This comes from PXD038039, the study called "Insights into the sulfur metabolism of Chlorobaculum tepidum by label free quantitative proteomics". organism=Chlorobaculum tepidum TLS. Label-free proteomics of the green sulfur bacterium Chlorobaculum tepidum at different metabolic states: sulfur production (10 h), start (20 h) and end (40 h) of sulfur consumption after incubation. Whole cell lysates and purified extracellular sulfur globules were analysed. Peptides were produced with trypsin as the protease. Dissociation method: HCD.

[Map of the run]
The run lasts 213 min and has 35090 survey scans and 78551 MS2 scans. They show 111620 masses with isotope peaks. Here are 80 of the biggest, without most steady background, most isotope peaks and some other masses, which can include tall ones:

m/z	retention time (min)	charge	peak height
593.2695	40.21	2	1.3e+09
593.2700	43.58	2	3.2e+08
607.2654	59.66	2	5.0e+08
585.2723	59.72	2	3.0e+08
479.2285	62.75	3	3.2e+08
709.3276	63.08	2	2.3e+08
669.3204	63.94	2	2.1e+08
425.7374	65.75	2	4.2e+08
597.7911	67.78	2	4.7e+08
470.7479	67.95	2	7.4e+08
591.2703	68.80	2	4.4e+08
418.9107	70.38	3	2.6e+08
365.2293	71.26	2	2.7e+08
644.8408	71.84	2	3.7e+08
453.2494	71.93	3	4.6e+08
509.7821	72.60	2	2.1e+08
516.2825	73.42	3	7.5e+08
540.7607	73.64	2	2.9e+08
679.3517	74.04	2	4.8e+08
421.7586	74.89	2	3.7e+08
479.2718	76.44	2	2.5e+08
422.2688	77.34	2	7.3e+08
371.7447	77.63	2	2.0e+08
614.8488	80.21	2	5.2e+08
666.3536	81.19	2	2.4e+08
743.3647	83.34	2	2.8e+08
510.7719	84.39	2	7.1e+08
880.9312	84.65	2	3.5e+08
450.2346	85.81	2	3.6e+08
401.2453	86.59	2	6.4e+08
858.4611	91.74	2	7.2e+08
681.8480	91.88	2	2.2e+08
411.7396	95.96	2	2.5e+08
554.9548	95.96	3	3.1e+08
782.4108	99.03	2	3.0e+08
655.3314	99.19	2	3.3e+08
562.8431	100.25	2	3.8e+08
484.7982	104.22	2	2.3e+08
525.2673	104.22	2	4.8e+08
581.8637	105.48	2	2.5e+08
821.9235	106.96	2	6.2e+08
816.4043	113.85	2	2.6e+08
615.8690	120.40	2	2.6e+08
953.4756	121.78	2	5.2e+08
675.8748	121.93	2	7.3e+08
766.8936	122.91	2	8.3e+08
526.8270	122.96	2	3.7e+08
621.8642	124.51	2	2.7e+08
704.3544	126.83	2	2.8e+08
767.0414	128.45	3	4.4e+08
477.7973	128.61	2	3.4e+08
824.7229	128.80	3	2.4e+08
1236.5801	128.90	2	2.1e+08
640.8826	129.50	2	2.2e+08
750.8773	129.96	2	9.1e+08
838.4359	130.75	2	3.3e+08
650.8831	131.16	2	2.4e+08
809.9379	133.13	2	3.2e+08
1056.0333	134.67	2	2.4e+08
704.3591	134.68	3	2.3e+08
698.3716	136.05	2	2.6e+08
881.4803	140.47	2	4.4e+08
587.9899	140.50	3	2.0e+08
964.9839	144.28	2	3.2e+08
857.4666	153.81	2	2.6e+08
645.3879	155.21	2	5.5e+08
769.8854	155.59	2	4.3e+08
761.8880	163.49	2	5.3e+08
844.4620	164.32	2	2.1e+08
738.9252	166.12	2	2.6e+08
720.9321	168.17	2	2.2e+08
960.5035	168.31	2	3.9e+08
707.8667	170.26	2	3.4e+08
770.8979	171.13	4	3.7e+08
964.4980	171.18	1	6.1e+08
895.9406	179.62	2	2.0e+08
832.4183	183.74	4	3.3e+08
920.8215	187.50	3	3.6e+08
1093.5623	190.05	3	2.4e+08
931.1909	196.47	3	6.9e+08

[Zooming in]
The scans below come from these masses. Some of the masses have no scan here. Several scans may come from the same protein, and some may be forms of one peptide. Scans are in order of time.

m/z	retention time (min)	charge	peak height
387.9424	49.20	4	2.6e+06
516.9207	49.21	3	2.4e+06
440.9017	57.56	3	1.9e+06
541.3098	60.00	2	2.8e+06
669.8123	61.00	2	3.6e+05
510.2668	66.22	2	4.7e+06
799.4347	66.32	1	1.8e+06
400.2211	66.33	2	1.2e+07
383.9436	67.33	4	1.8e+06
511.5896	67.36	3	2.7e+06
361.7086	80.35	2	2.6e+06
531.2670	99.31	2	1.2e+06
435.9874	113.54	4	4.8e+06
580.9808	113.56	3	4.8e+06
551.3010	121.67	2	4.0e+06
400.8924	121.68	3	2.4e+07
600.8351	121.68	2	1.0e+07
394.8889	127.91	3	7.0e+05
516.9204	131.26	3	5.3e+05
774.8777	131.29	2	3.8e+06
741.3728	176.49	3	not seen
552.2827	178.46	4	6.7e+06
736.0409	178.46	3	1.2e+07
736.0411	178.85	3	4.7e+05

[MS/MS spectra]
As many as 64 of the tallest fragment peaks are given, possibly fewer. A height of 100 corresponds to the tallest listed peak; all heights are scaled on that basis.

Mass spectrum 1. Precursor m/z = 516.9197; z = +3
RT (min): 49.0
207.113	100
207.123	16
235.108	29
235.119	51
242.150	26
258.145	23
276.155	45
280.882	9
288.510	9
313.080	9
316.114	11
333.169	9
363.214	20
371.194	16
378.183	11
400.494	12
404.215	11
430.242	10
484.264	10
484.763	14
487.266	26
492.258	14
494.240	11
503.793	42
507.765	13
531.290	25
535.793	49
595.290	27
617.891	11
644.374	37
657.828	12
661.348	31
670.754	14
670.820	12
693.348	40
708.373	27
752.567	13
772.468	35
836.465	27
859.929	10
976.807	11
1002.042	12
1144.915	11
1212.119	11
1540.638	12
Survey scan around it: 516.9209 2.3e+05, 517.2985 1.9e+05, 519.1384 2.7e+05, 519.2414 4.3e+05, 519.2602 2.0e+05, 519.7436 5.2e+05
Best hit: YAEDPHKLTTAM[+15.9949]R
Match probability: 99%
Protein: Adenylylsulfate reductase, alpha subunit (apsA, Q8KE27)
Fragment assignments:
m/z 207.113: a_2
m/z 235.108: b_2
m/z 316.114: int. AED
m/z 363.214: int. PHK
m/z 430.242: y_4-CH4SO
m/z 487.266: y_8²⁺
m/z 494.240: y_4
m/z 503.793: y_9-CH4SO²⁺
m/z 531.290: y_5-CH4SO
m/z 535.793: y_9²⁺
m/z 595.290: y_5
m/z 644.374: y_6-CH4SO
m/z 657.828: y_11²⁺
m/z 661.348: y_12-CH4SO²⁺
m/z 693.348: y_12²⁺
m/z 708.373: y_6
m/z 772.468: y_7-CH4SO
m/z 836.465: y_7

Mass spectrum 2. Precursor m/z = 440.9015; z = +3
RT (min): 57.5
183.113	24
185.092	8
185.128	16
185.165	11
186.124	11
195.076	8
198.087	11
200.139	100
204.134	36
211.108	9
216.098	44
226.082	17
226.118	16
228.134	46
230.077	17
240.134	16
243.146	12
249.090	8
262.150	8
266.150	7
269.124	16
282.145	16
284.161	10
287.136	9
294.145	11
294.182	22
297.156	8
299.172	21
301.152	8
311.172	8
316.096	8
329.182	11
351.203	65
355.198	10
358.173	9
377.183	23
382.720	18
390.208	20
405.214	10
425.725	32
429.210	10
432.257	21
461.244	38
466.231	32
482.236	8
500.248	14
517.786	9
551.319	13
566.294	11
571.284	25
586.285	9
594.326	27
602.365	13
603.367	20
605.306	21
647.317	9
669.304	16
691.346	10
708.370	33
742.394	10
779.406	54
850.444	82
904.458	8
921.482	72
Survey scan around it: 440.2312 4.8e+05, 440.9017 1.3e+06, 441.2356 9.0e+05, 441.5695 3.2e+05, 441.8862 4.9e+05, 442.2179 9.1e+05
Best hit: ATNLAAANKDFGK
Match probability: 99%
Protein: Adenylylsulfate reductase, alpha subunit (apsA, Q8KE27)
Fragment assignments:
m/z 185.128: int. LA
m/z 186.124: y_2-H2O
m/z 198.087: int. TN-H2O
m/z 200.139: int. NL-CO
m/z 204.134: y_2
m/z 216.098: int. TN
m/z 228.134: int. NL
m/z 243.146: int. NK
m/z 269.124: b_3-H2O
m/z 287.136: b_3
m/z 299.172: int. NLA
m/z 311.172: int. TNL-H2O
m/z 329.182: int. TNL
m/z 351.203: y_3
m/z 358.173: int. NKD
m/z 390.208: y_7²⁺
m/z 425.725: y_8²⁺
m/z 429.210: int. ANKD
m/z 461.244: y_9²⁺
m/z 466.231: y_4
m/z 517.786: y_10²⁺
m/z 566.294: y_11-NH3²⁺
m/z 594.326: y_5
m/z 691.346: y_6-NH3
m/z 708.370: y_6
m/z 779.406: y_7
m/z 850.444: y_8
m/z 904.458: y_9-NH3
m/z 921.482: y_9

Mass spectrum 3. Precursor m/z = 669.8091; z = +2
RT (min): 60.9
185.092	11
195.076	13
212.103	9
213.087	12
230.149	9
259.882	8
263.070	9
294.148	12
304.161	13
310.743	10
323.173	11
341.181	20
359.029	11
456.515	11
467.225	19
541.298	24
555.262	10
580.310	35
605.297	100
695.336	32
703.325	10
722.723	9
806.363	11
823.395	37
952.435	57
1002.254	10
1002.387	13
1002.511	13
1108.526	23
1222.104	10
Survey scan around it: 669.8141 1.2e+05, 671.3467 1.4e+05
Best hit: ETGVEQN[+0.9840]LYER
Match probability: 99%
Protein: Adenylylsulfate reductase, alpha subunit (apsA, Q8KE27)
Fragment assignments:
m/z 213.087: b_2-H2O
m/z 304.161: y_2
m/z 467.225: y_3
m/z 580.310: y_4
m/z 605.297: y_10²⁺
m/z 695.336: y_5
m/z 806.363: y_6-NH3
m/z 823.395: y_6
m/z 952.435: y_7
m/z 1108.526: y_9

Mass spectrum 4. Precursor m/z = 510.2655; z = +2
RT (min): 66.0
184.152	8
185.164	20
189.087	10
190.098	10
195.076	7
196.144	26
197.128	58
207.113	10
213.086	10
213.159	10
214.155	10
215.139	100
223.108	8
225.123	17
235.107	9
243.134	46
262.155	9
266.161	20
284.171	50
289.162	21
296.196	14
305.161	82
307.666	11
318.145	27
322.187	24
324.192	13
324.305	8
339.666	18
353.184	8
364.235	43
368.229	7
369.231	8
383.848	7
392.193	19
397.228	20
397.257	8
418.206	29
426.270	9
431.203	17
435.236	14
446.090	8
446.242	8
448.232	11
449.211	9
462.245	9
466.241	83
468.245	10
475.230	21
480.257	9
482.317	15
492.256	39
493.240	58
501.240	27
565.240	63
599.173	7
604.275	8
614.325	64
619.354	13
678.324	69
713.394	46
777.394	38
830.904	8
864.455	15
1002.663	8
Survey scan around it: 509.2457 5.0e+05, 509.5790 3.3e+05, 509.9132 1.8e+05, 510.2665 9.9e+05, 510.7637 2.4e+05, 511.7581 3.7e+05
Best hit: ELVLM[+15.9949]ENR
Match probability: 99%
Protein: Adenylylsulfate reductase, alpha subunit (apsA, Q8KE27)
Fragment assignments:
m/z 215.139: a_2
m/z 225.123: b_2-H2O
m/z 243.134: b_2
m/z 289.162: y_2
m/z 307.666: y_5-CH4SO²⁺
m/z 324.192: b_3-H2O
m/z 339.666: y_5²⁺
m/z 418.206: y_3
m/z 501.240: y_4-CH4SO
m/z 565.240: y_4
m/z 614.325: y_5-CH4SO
m/z 678.324: y_5
m/z 713.394: y_6-CH4SO
m/z 777.394: y_6

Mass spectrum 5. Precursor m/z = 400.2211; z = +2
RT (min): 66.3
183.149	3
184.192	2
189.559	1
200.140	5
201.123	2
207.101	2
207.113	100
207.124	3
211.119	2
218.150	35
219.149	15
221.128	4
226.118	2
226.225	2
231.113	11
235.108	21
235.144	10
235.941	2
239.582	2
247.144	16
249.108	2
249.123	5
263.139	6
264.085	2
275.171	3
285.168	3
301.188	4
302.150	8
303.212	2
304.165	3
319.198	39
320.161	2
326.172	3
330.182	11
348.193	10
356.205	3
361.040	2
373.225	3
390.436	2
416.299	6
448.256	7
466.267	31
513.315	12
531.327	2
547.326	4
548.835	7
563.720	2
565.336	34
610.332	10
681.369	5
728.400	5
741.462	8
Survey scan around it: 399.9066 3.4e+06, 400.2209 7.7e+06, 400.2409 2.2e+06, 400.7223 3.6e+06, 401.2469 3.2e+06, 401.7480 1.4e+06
Best hit: AYVFTAK
Match probability: 99%
Protein: Adenylylsulfate reductase, alpha subunit (apsA, Q8KE27)
Fragment assignments:
m/z 200.140: y_2-H2O
m/z 201.123: y_2-NH3
m/z 207.113: a_2
m/z 218.150: y_2
m/z 219.149: int. VF-CO
m/z 221.128: int. FT-CO
m/z 231.113: int. FT-H2O
m/z 235.108: b_2
m/z 235.144: int. YV-CO
m/z 247.144: int. VF
m/z 249.123: int. FT
m/z 263.139: int. YV
m/z 301.188: y_3-H2O
m/z 302.150: int. FTA-H2O
m/z 319.198: y_3
m/z 320.161: int. FTA
m/z 330.182: int. VFT-H2O
m/z 348.193: int. VFT
m/z 448.256: y_4-H2O
m/z 466.267: y_4
m/z 547.326: y_5-H2O
m/z 565.336: y_5
m/z 728.400: y_6

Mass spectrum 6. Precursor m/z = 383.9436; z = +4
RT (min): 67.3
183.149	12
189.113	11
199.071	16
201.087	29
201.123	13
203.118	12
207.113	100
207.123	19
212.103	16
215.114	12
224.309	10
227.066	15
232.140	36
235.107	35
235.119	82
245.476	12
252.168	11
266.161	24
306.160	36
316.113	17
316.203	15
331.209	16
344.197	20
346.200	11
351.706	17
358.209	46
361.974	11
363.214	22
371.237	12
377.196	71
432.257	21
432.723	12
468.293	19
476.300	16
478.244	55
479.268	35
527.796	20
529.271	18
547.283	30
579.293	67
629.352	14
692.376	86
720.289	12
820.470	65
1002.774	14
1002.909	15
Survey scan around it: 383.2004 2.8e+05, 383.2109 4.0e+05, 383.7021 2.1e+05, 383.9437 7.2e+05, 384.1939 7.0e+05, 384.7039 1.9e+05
Against scan 1, this peptide measures about 15.99 Da lighter. Shared peaks include that scan's b_2. Shifted by that mass, divided by the ion's charge: that scan's y_4 to 478.244, y_5 to 579.293, y_6 to 692.376, y_7 to 820.470, y_8²⁺ to 479.268.
Best hit: YAEDPHKLTTAMR
Match probability: 99%
Protein: Adenylylsulfate reductase, alpha subunit (apsA, Q8KE27)
Fragment assignments:
m/z 201.087: int. AE
m/z 207.113: a_2
m/z 207.123: int. PH-CO
m/z 235.107: b_2
m/z 235.119: int. PH
m/z 266.161: int. HK
m/z 306.160: y_2
m/z 316.113: int. AED
m/z 363.214: int. PHK
m/z 377.196: y_3
m/z 476.300: int. PHKL
m/z 478.244: y_4
m/z 479.268: y_8²⁺
m/z 527.796: y_9²⁺
m/z 579.293: y_5
m/z 692.376: y_6
m/z 820.470: y_7

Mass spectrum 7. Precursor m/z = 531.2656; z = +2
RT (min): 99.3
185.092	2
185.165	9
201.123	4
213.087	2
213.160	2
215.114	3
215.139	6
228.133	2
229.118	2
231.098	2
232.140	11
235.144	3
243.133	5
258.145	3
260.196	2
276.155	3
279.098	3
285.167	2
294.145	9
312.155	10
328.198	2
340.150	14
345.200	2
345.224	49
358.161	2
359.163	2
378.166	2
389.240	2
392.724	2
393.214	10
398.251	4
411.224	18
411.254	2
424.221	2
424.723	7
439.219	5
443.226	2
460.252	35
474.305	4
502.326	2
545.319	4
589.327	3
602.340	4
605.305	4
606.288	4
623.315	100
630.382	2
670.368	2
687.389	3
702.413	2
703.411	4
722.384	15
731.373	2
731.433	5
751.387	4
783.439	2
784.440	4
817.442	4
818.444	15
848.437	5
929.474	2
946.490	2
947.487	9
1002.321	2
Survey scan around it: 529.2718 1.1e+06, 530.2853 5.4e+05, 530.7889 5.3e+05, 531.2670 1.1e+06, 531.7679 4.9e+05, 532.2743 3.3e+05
Best hit: [-18.0106]-EDLVYDLGR
Match probability: 75%
Protein: Adenylylsulfate reductase, alpha subunit (apsA, Q8KE27), if the peptide is right
Fragment assignments:
m/z 185.165: int. LV-CO
m/z 201.123: int. DL-CO
m/z 213.160: int. LV
m/z 215.114: y_2-NH3
m/z 229.118: int. DL
m/z 232.140: y_2
m/z 279.098: int. YD
m/z 328.198: y_3-NH3
m/z 340.150: b_3
m/z 345.224: y_3
m/z 378.166: int. VYD
m/z 411.224: a_4
m/z 439.219: b_4
m/z 443.226: y_4-NH3
m/z 460.252: y_4
m/z 605.305: y_5-H2O
m/z 606.288: y_5-NH3
m/z 623.315: y_5
m/z 722.384: y_6
m/z 818.444: y_7-NH3

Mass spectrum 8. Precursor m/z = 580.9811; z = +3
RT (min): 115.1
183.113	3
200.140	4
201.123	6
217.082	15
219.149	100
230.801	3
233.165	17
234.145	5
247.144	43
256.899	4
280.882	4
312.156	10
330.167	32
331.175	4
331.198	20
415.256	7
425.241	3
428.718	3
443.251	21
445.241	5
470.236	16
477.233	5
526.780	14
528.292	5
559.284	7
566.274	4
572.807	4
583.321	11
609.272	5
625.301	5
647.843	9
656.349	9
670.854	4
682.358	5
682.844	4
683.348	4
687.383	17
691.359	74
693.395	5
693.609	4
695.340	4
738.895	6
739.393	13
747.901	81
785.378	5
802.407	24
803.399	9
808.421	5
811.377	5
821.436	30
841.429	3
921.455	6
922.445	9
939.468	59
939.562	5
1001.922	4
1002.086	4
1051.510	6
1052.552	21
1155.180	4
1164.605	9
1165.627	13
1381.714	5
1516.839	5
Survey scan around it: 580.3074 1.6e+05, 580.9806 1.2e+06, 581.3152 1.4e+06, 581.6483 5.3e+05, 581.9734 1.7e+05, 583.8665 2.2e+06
Best hit: VFISELIHDKNNPSK
Match probability: 99%
Protein: Adenylylsulfate reductase, alpha subunit (apsA, Q8KE27)
Fragment assignments:
m/z 183.113: int. IS-H2O
m/z 201.123: int. IS
m/z 217.082: int. SE
m/z 219.149: a_2
m/z 234.145: y_2
m/z 247.144: b_2
m/z 312.156: int. ISE-H2O
m/z 330.167: int. ISE
m/z 331.198: y_3
m/z 443.251: int. ISEL
m/z 445.241: y_4
m/z 470.236: y_8²⁺
m/z 477.233: int. FISE
m/z 526.780: y_9²⁺
m/z 559.284: y_5
m/z 583.321: y_10²⁺
m/z 647.843: y_11²⁺
m/z 682.358: y_12-H2O²⁺
m/z 682.844: y_12-NH3²⁺
m/z 683.348: y_12-NH3²⁺ isotope
m/z 687.383: y_6
m/z 691.359: y_12²⁺
m/z 738.895: y_13-H2O²⁺
m/z 739.393: y_13-NH3²⁺
m/z 747.901: y_13²⁺
m/z 785.378: y_7-NH3
m/z 802.407: y_7
m/z 821.436: y_14²⁺
m/z 921.455: y_8-H2O
m/z 922.445: y_8-NH3
m/z 939.468: y_8
m/z 1052.552: y_9
m/z 1165.627: y_10
m/z 1381.714: y_12

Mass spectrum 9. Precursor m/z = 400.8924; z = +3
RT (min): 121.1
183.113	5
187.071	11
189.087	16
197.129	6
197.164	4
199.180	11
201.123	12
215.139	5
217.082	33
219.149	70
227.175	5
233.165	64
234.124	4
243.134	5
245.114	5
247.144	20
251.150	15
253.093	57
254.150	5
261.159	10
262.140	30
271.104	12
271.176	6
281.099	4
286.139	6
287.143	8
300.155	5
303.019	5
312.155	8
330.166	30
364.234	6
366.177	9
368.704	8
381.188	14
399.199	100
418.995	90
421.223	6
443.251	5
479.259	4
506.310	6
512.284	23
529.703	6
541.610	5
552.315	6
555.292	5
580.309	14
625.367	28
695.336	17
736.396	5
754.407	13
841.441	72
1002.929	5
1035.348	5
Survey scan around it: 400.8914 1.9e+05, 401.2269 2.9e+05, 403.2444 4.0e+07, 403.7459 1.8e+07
Compared with scan 8, this peptide measures about 540.27 Da lighter. Shared peaks include scan 8's b_2. Shifted by that mass: that scan's y_7 to 262.140 (y_2 here), y_8 to 399.199 (y_3 here), y_9 to 512.284 (y_4 here), y_10 to 625.367 (y_5 here), y_12 to 841.441 (y_7 here).
Best hit: VFISELIHDK
Match probability: 99%
Protein: Adenylylsulfate reductase, alpha subunit (apsA, Q8KE27)
Fragment assignments:
m/z 183.113: int. IS-H2O
m/z 189.087: int. SE-CO
m/z 199.180: int. LI-CO
m/z 201.123: int. IS
m/z 215.139: int. EL-CO
m/z 217.082: int. SE
m/z 219.149: a_2
m/z 227.175: int. LI
m/z 233.165: int. FI-CO
m/z 243.134: int. EL
m/z 245.114: y_2-NH3
m/z 247.144: b_2
m/z 251.150: int. IH
m/z 253.093: int. HD
m/z 261.159: int. FI
m/z 262.140: y_2
m/z 312.155: int. ISE-H2O
m/z 330.166: int. ISE
m/z 364.234: int. LIH
m/z 366.177: int. IHD
m/z 368.704: y_6-H2O²⁺
m/z 381.188: y_3-H2O
m/z 399.199: y_3
m/z 421.223: y_7²⁺
m/z 443.251: int. ISEL
m/z 479.259: int. LIHD
m/z 512.284: y_4
m/z 625.367: y_5
m/z 736.396: y_6-H2O
m/z 754.407: y_6
m/z 841.441: y_7

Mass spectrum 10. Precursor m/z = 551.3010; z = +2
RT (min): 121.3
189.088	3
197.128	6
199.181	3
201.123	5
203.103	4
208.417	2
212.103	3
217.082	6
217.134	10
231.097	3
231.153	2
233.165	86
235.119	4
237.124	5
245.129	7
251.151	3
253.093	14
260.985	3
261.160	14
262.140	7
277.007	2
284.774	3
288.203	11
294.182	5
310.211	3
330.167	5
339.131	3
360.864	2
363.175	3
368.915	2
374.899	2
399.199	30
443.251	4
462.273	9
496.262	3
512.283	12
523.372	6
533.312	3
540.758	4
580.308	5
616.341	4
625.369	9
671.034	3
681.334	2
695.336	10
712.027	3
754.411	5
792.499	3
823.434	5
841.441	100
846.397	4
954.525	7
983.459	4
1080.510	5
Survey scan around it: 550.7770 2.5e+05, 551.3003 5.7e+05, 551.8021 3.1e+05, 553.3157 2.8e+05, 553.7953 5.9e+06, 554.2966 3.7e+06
Relative to scan 9, the neutral mass is about 99.07 Da lighter. The two peak together, so the shorter may have broken off the longer in the ion source. Recurring here: scan 9's y_2, y_3, y_4, y_5, y_6 and y_7.
Best hit: FISELIHDK
Match probability: 99%
Protein: Adenylylsulfate reductase, alpha subunit (apsA, Q8KE27)
Fragment assignments:
m/z 189.088: int. SE-CO
m/z 201.123: int. IS
m/z 217.082: int. SE
m/z 233.165: a_2
m/z 251.151: int. IH
m/z 253.093: int. HD
m/z 261.160: b_2
m/z 262.140: y_2
m/z 330.167: int. ISE
m/z 399.199: y_3
m/z 443.251: int. ISEL
m/z 512.283: y_4
m/z 625.369: y_5
m/z 754.411: y_6
m/z 823.434: y_7-H2O
m/z 841.441: y_7
m/z 954.525: y_8

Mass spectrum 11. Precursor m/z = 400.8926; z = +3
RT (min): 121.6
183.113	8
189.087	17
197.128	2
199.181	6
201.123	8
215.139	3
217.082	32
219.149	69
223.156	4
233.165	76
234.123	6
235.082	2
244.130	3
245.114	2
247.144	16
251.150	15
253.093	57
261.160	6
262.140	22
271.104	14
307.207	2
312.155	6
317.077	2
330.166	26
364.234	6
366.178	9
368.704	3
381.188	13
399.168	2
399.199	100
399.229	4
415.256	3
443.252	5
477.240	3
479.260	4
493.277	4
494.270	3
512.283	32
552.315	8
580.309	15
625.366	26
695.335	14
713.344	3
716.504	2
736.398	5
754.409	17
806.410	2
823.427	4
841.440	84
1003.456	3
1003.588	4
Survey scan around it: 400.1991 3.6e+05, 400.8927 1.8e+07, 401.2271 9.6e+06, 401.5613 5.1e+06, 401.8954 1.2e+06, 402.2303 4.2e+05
Same precursor as scan 9. The peaks in common include scan 9's b_2, y_2, y_3, y_4, y_5, y_6 and y_7.
Best hit: VFISELIHDK
Match probability: 99%
Protein: Adenylylsulfate reductase, alpha subunit (apsA, Q8KE27)
Fragment assignments:
m/z 183.113: int. IS-H2O
m/z 189.087: int. SE-CO
m/z 201.123: int. IS
m/z 217.082: int. SE
m/z 219.149: a_2
m/z 223.156: int. IH-CO
m/z 233.165: int. FI-CO
m/z 244.130: y_2-H2O
m/z 245.114: y_2-NH3
m/z 247.144: b_2
m/z 251.150: int. IH
m/z 253.093: int. HD
m/z 261.160: int. FI
m/z 262.140: y_2
m/z 312.155: int. ISE-H2O
m/z 330.166: int. ISE
m/z 364.234: int. LIH
m/z 366.178: int. IHD
m/z 368.704: y_6-H2O²⁺
m/z 381.188: y_3-H2O
m/z 399.199: y_3
m/z 443.252: int. ISEL
m/z 479.260: int. LIHD
m/z 493.277: int. ELIH
m/z 494.270: y_4-H2O
m/z 512.283: y_4
m/z 625.366: y_5
m/z 736.398: y_6-H2O
m/z 754.409: y_6
m/z 823.427: y_7-H2O
m/z 841.440: y_7

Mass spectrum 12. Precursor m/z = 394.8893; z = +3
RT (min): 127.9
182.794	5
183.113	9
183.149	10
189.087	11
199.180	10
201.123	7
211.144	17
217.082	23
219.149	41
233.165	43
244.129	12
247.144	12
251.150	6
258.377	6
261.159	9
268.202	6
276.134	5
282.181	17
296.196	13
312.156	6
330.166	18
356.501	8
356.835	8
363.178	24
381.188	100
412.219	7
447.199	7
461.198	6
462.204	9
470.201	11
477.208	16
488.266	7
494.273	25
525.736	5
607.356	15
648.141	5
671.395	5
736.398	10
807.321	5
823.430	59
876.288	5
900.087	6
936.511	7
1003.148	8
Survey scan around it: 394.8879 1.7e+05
Compared with scan 9, the neutral mass is about 18.01 Da lighter. Shared peaks include scan 9's b_2. Moved by the same mass: scan 9's y_2 to 244.129, y_3 to 381.188, y_4 to 494.273, y_5 to 607.356, y_6 to 736.398.
Best hit: VFISELIHD[-18.0106]K
Match probability: 90%
Protein: Adenylylsulfate reductase, alpha subunit (apsA, Q8KE27)
Fragment assignments:
m/z 183.113: int. IS-H2O
m/z 189.087: int. SE-CO
m/z 201.123: int. IS
m/z 217.082: int. SE
m/z 219.149: a_2
m/z 233.165: int. FI-CO
m/z 244.129: y_2
m/z 247.144: b_2
m/z 251.150: int. IH
m/z 261.159: int. FI
m/z 312.156: int. ISE-H2O
m/z 330.166: int. ISE
m/z 363.178: y_3-H2O
m/z 381.188: y_3
m/z 412.219: y_7²⁺
m/z 494.273: y_4
m/z 607.356: y_5
m/z 736.398: y_6
m/z 823.430: y_7
m/z 936.511: y_8

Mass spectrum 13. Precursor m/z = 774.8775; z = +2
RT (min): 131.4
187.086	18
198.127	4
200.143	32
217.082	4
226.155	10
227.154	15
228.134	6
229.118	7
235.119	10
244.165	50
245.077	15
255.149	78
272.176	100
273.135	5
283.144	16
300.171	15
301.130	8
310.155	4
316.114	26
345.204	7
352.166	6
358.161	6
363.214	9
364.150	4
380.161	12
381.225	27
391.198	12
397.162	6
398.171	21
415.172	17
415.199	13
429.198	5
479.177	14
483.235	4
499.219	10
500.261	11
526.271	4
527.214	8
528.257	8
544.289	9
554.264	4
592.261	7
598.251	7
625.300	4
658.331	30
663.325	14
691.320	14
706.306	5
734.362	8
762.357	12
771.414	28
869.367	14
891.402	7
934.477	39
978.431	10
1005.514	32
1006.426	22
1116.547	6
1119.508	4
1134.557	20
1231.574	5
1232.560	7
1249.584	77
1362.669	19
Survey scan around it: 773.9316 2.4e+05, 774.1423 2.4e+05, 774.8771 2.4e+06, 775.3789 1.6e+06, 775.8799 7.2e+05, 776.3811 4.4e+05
Best hit: YAEDPHKLTTAM[+15.9949]R
Match probability: 90%
Protein: Adenylylsulfate reductase, alpha subunit (apsA, Q8KE27)
Fragment assignments:
m/z 364.150: b_3
m/z 479.177: b_4
m/z 528.257: b_9²⁺

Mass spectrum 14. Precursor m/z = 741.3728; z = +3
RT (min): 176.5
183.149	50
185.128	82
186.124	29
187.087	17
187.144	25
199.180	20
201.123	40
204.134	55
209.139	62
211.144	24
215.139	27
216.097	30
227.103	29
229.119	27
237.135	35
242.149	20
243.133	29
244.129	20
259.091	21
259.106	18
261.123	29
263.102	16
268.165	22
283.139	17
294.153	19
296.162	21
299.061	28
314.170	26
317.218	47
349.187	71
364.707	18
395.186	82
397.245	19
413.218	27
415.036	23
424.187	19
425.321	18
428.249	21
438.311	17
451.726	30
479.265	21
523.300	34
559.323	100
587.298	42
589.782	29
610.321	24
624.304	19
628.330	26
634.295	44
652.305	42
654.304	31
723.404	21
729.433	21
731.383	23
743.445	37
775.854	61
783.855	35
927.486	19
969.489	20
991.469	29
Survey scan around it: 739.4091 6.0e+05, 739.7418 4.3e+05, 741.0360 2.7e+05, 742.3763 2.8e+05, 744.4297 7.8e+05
Best hit: no reliable match

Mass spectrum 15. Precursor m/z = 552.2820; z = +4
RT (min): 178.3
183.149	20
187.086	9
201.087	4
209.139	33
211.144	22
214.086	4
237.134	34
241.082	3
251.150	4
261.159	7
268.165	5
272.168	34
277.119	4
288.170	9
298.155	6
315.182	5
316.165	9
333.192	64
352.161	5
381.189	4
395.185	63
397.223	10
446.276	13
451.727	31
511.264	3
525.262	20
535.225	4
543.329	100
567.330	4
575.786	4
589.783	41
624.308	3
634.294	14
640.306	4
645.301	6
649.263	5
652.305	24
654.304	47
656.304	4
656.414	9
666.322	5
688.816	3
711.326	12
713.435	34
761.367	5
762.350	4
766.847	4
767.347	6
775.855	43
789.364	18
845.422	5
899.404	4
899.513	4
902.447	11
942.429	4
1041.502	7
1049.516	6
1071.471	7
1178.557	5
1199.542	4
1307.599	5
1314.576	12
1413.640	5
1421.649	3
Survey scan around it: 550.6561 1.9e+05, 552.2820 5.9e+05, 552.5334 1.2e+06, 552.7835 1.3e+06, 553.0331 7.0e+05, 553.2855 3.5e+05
Best hit: HVDNSVHLFEEWGLPIWK
Match probability: 99%
Protein: Adenylylsulfate reductase, alpha subunit (apsA, Q8KE27)
Fragment assignments:
m/z 183.149: int. LP-CO
m/z 209.139: a_2
m/z 211.144: int. LP
m/z 237.134: b_2
m/z 251.150: int. HL
m/z 261.159: int. LF
m/z 268.165: int. GLP
m/z 272.168: y_4²⁺
m/z 277.119: b_5²⁺
m/z 315.182: y_2-H2O
m/z 316.165: y_2-NH3
m/z 333.192: y_2
m/z 352.161: b_3
m/z 395.185: b_7²⁺
m/z 397.223: int. PIW
m/z 446.276: y_3
m/z 451.727: b_8²⁺
m/z 525.262: b_9²⁺
m/z 535.225: b_5-H2O
m/z 543.329: y_4
m/z 589.783: b_10²⁺
m/z 624.308: a_6
m/z 634.294: b_6-H2O
m/z 645.301: b_11-H2O²⁺
m/z 652.305: b_6
m/z 654.304: b_11²⁺
m/z 656.414: y_5
m/z 713.435: y_6
m/z 761.367: a_7
m/z 766.847: b_13-H2O²⁺
m/z 767.347: b_13-NH3²⁺
m/z 775.855: b_13²⁺
m/z 789.364: b_7
m/z 899.513: y_7
m/z 902.447: b_8
m/z 1049.516: b_9
m/z 1178.557: b_10
m/z 1307.599: b_11

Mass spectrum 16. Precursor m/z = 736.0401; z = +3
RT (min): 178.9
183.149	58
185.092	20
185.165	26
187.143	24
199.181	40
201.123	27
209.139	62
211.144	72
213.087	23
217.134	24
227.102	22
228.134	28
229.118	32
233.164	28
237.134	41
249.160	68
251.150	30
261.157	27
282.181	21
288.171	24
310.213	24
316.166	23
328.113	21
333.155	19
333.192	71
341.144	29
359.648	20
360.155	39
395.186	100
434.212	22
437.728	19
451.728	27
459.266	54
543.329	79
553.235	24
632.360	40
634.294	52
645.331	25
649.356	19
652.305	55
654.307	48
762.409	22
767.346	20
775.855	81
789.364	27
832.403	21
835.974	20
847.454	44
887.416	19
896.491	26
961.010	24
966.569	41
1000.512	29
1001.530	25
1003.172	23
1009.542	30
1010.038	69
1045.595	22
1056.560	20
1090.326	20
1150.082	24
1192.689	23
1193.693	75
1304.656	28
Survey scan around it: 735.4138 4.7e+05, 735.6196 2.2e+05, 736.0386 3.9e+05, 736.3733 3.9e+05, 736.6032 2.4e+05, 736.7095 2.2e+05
Same neutral mass as scan 15, in a different charge state. The peaks in common include that scan's b_6, b_7, b_7²⁺, b_8²⁺, b_11²⁺, b_13²⁺, y_2 and y_4.
Best hit: HVDNSVHLFEEWGLPIWK
Match probability: 99%
Protein: Adenylylsulfate reductase, alpha subunit (apsA, Q8KE27)
Fragment assignments:
m/z 209.139: a_2
m/z 237.134: b_2
m/z 316.166: y_2-NH3
m/z 333.192: y_2
m/z 395.186: b_7²⁺
m/z 451.728: b_8²⁺
m/z 543.329: y_4
m/z 553.235: b_5
m/z 634.294: b_6-H2O
m/z 652.305: b_6
m/z 654.307: b_11²⁺
m/z 767.346: b_13-NH3²⁺
m/z 775.855: b_13²⁺
m/z 789.364: b_7
m/z 832.403: b_14²⁺
m/z 1304.656: y_10

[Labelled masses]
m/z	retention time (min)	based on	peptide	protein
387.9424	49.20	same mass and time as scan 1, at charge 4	YAEDPHKLTTAM[+15.9949]R	apsA
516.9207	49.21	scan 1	YAEDPHKLTTAM[+15.9949]R	apsA
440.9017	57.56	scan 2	ATNLAAANKDFGK	apsA
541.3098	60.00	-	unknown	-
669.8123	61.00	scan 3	ETGVEQN[+0.9840]LYER	apsA
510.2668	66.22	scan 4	ELVLM[+15.9949]ENR	apsA
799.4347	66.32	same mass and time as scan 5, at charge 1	AYVFTAK	apsA
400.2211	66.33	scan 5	AYVFTAK	apsA
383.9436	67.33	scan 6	YAEDPHKLTTAMR	apsA
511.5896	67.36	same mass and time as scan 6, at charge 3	YAEDPHKLTTAMR	apsA
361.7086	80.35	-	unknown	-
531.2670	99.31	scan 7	[-18.0106]-EDLVYDLGR (uncertain)	apsA, if the peptide is right
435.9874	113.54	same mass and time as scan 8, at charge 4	VFISELIHDKNNPSK	apsA
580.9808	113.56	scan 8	VFISELIHDKNNPSK	apsA
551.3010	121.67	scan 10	FISELIHDK	apsA
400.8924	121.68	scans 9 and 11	VFISELIHDK	apsA
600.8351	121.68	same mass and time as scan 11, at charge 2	VFISELIHDK	apsA
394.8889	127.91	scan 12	VFISELIHD[-18.0106]K	apsA
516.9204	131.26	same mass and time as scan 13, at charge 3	YAEDPHKLTTAM[+15.9949]R	apsA
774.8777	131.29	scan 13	YAEDPHKLTTAM[+15.9949]R	apsA
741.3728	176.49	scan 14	unknown	-
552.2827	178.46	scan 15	HVDNSVHLFEEWGLPIWK	apsA
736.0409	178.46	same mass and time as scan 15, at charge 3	HVDNSVHLFEEWGLPIWK	apsA
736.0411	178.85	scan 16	HVDNSVHLFEEWGLPIWK	apsA

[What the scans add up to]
- Scans 1, 2, 3, 4, 5, 6, 8, 9, 10, 11, 12, 13, 15 and 16: 9 peptides of Adenylylsulfate reductase, alpha subunit (apsA, Q8KE27). These scans cover residues 106-123, 179-204, 218-224, 269-276 and 310-335 of its 658 residues. Scan 7 may belong here too.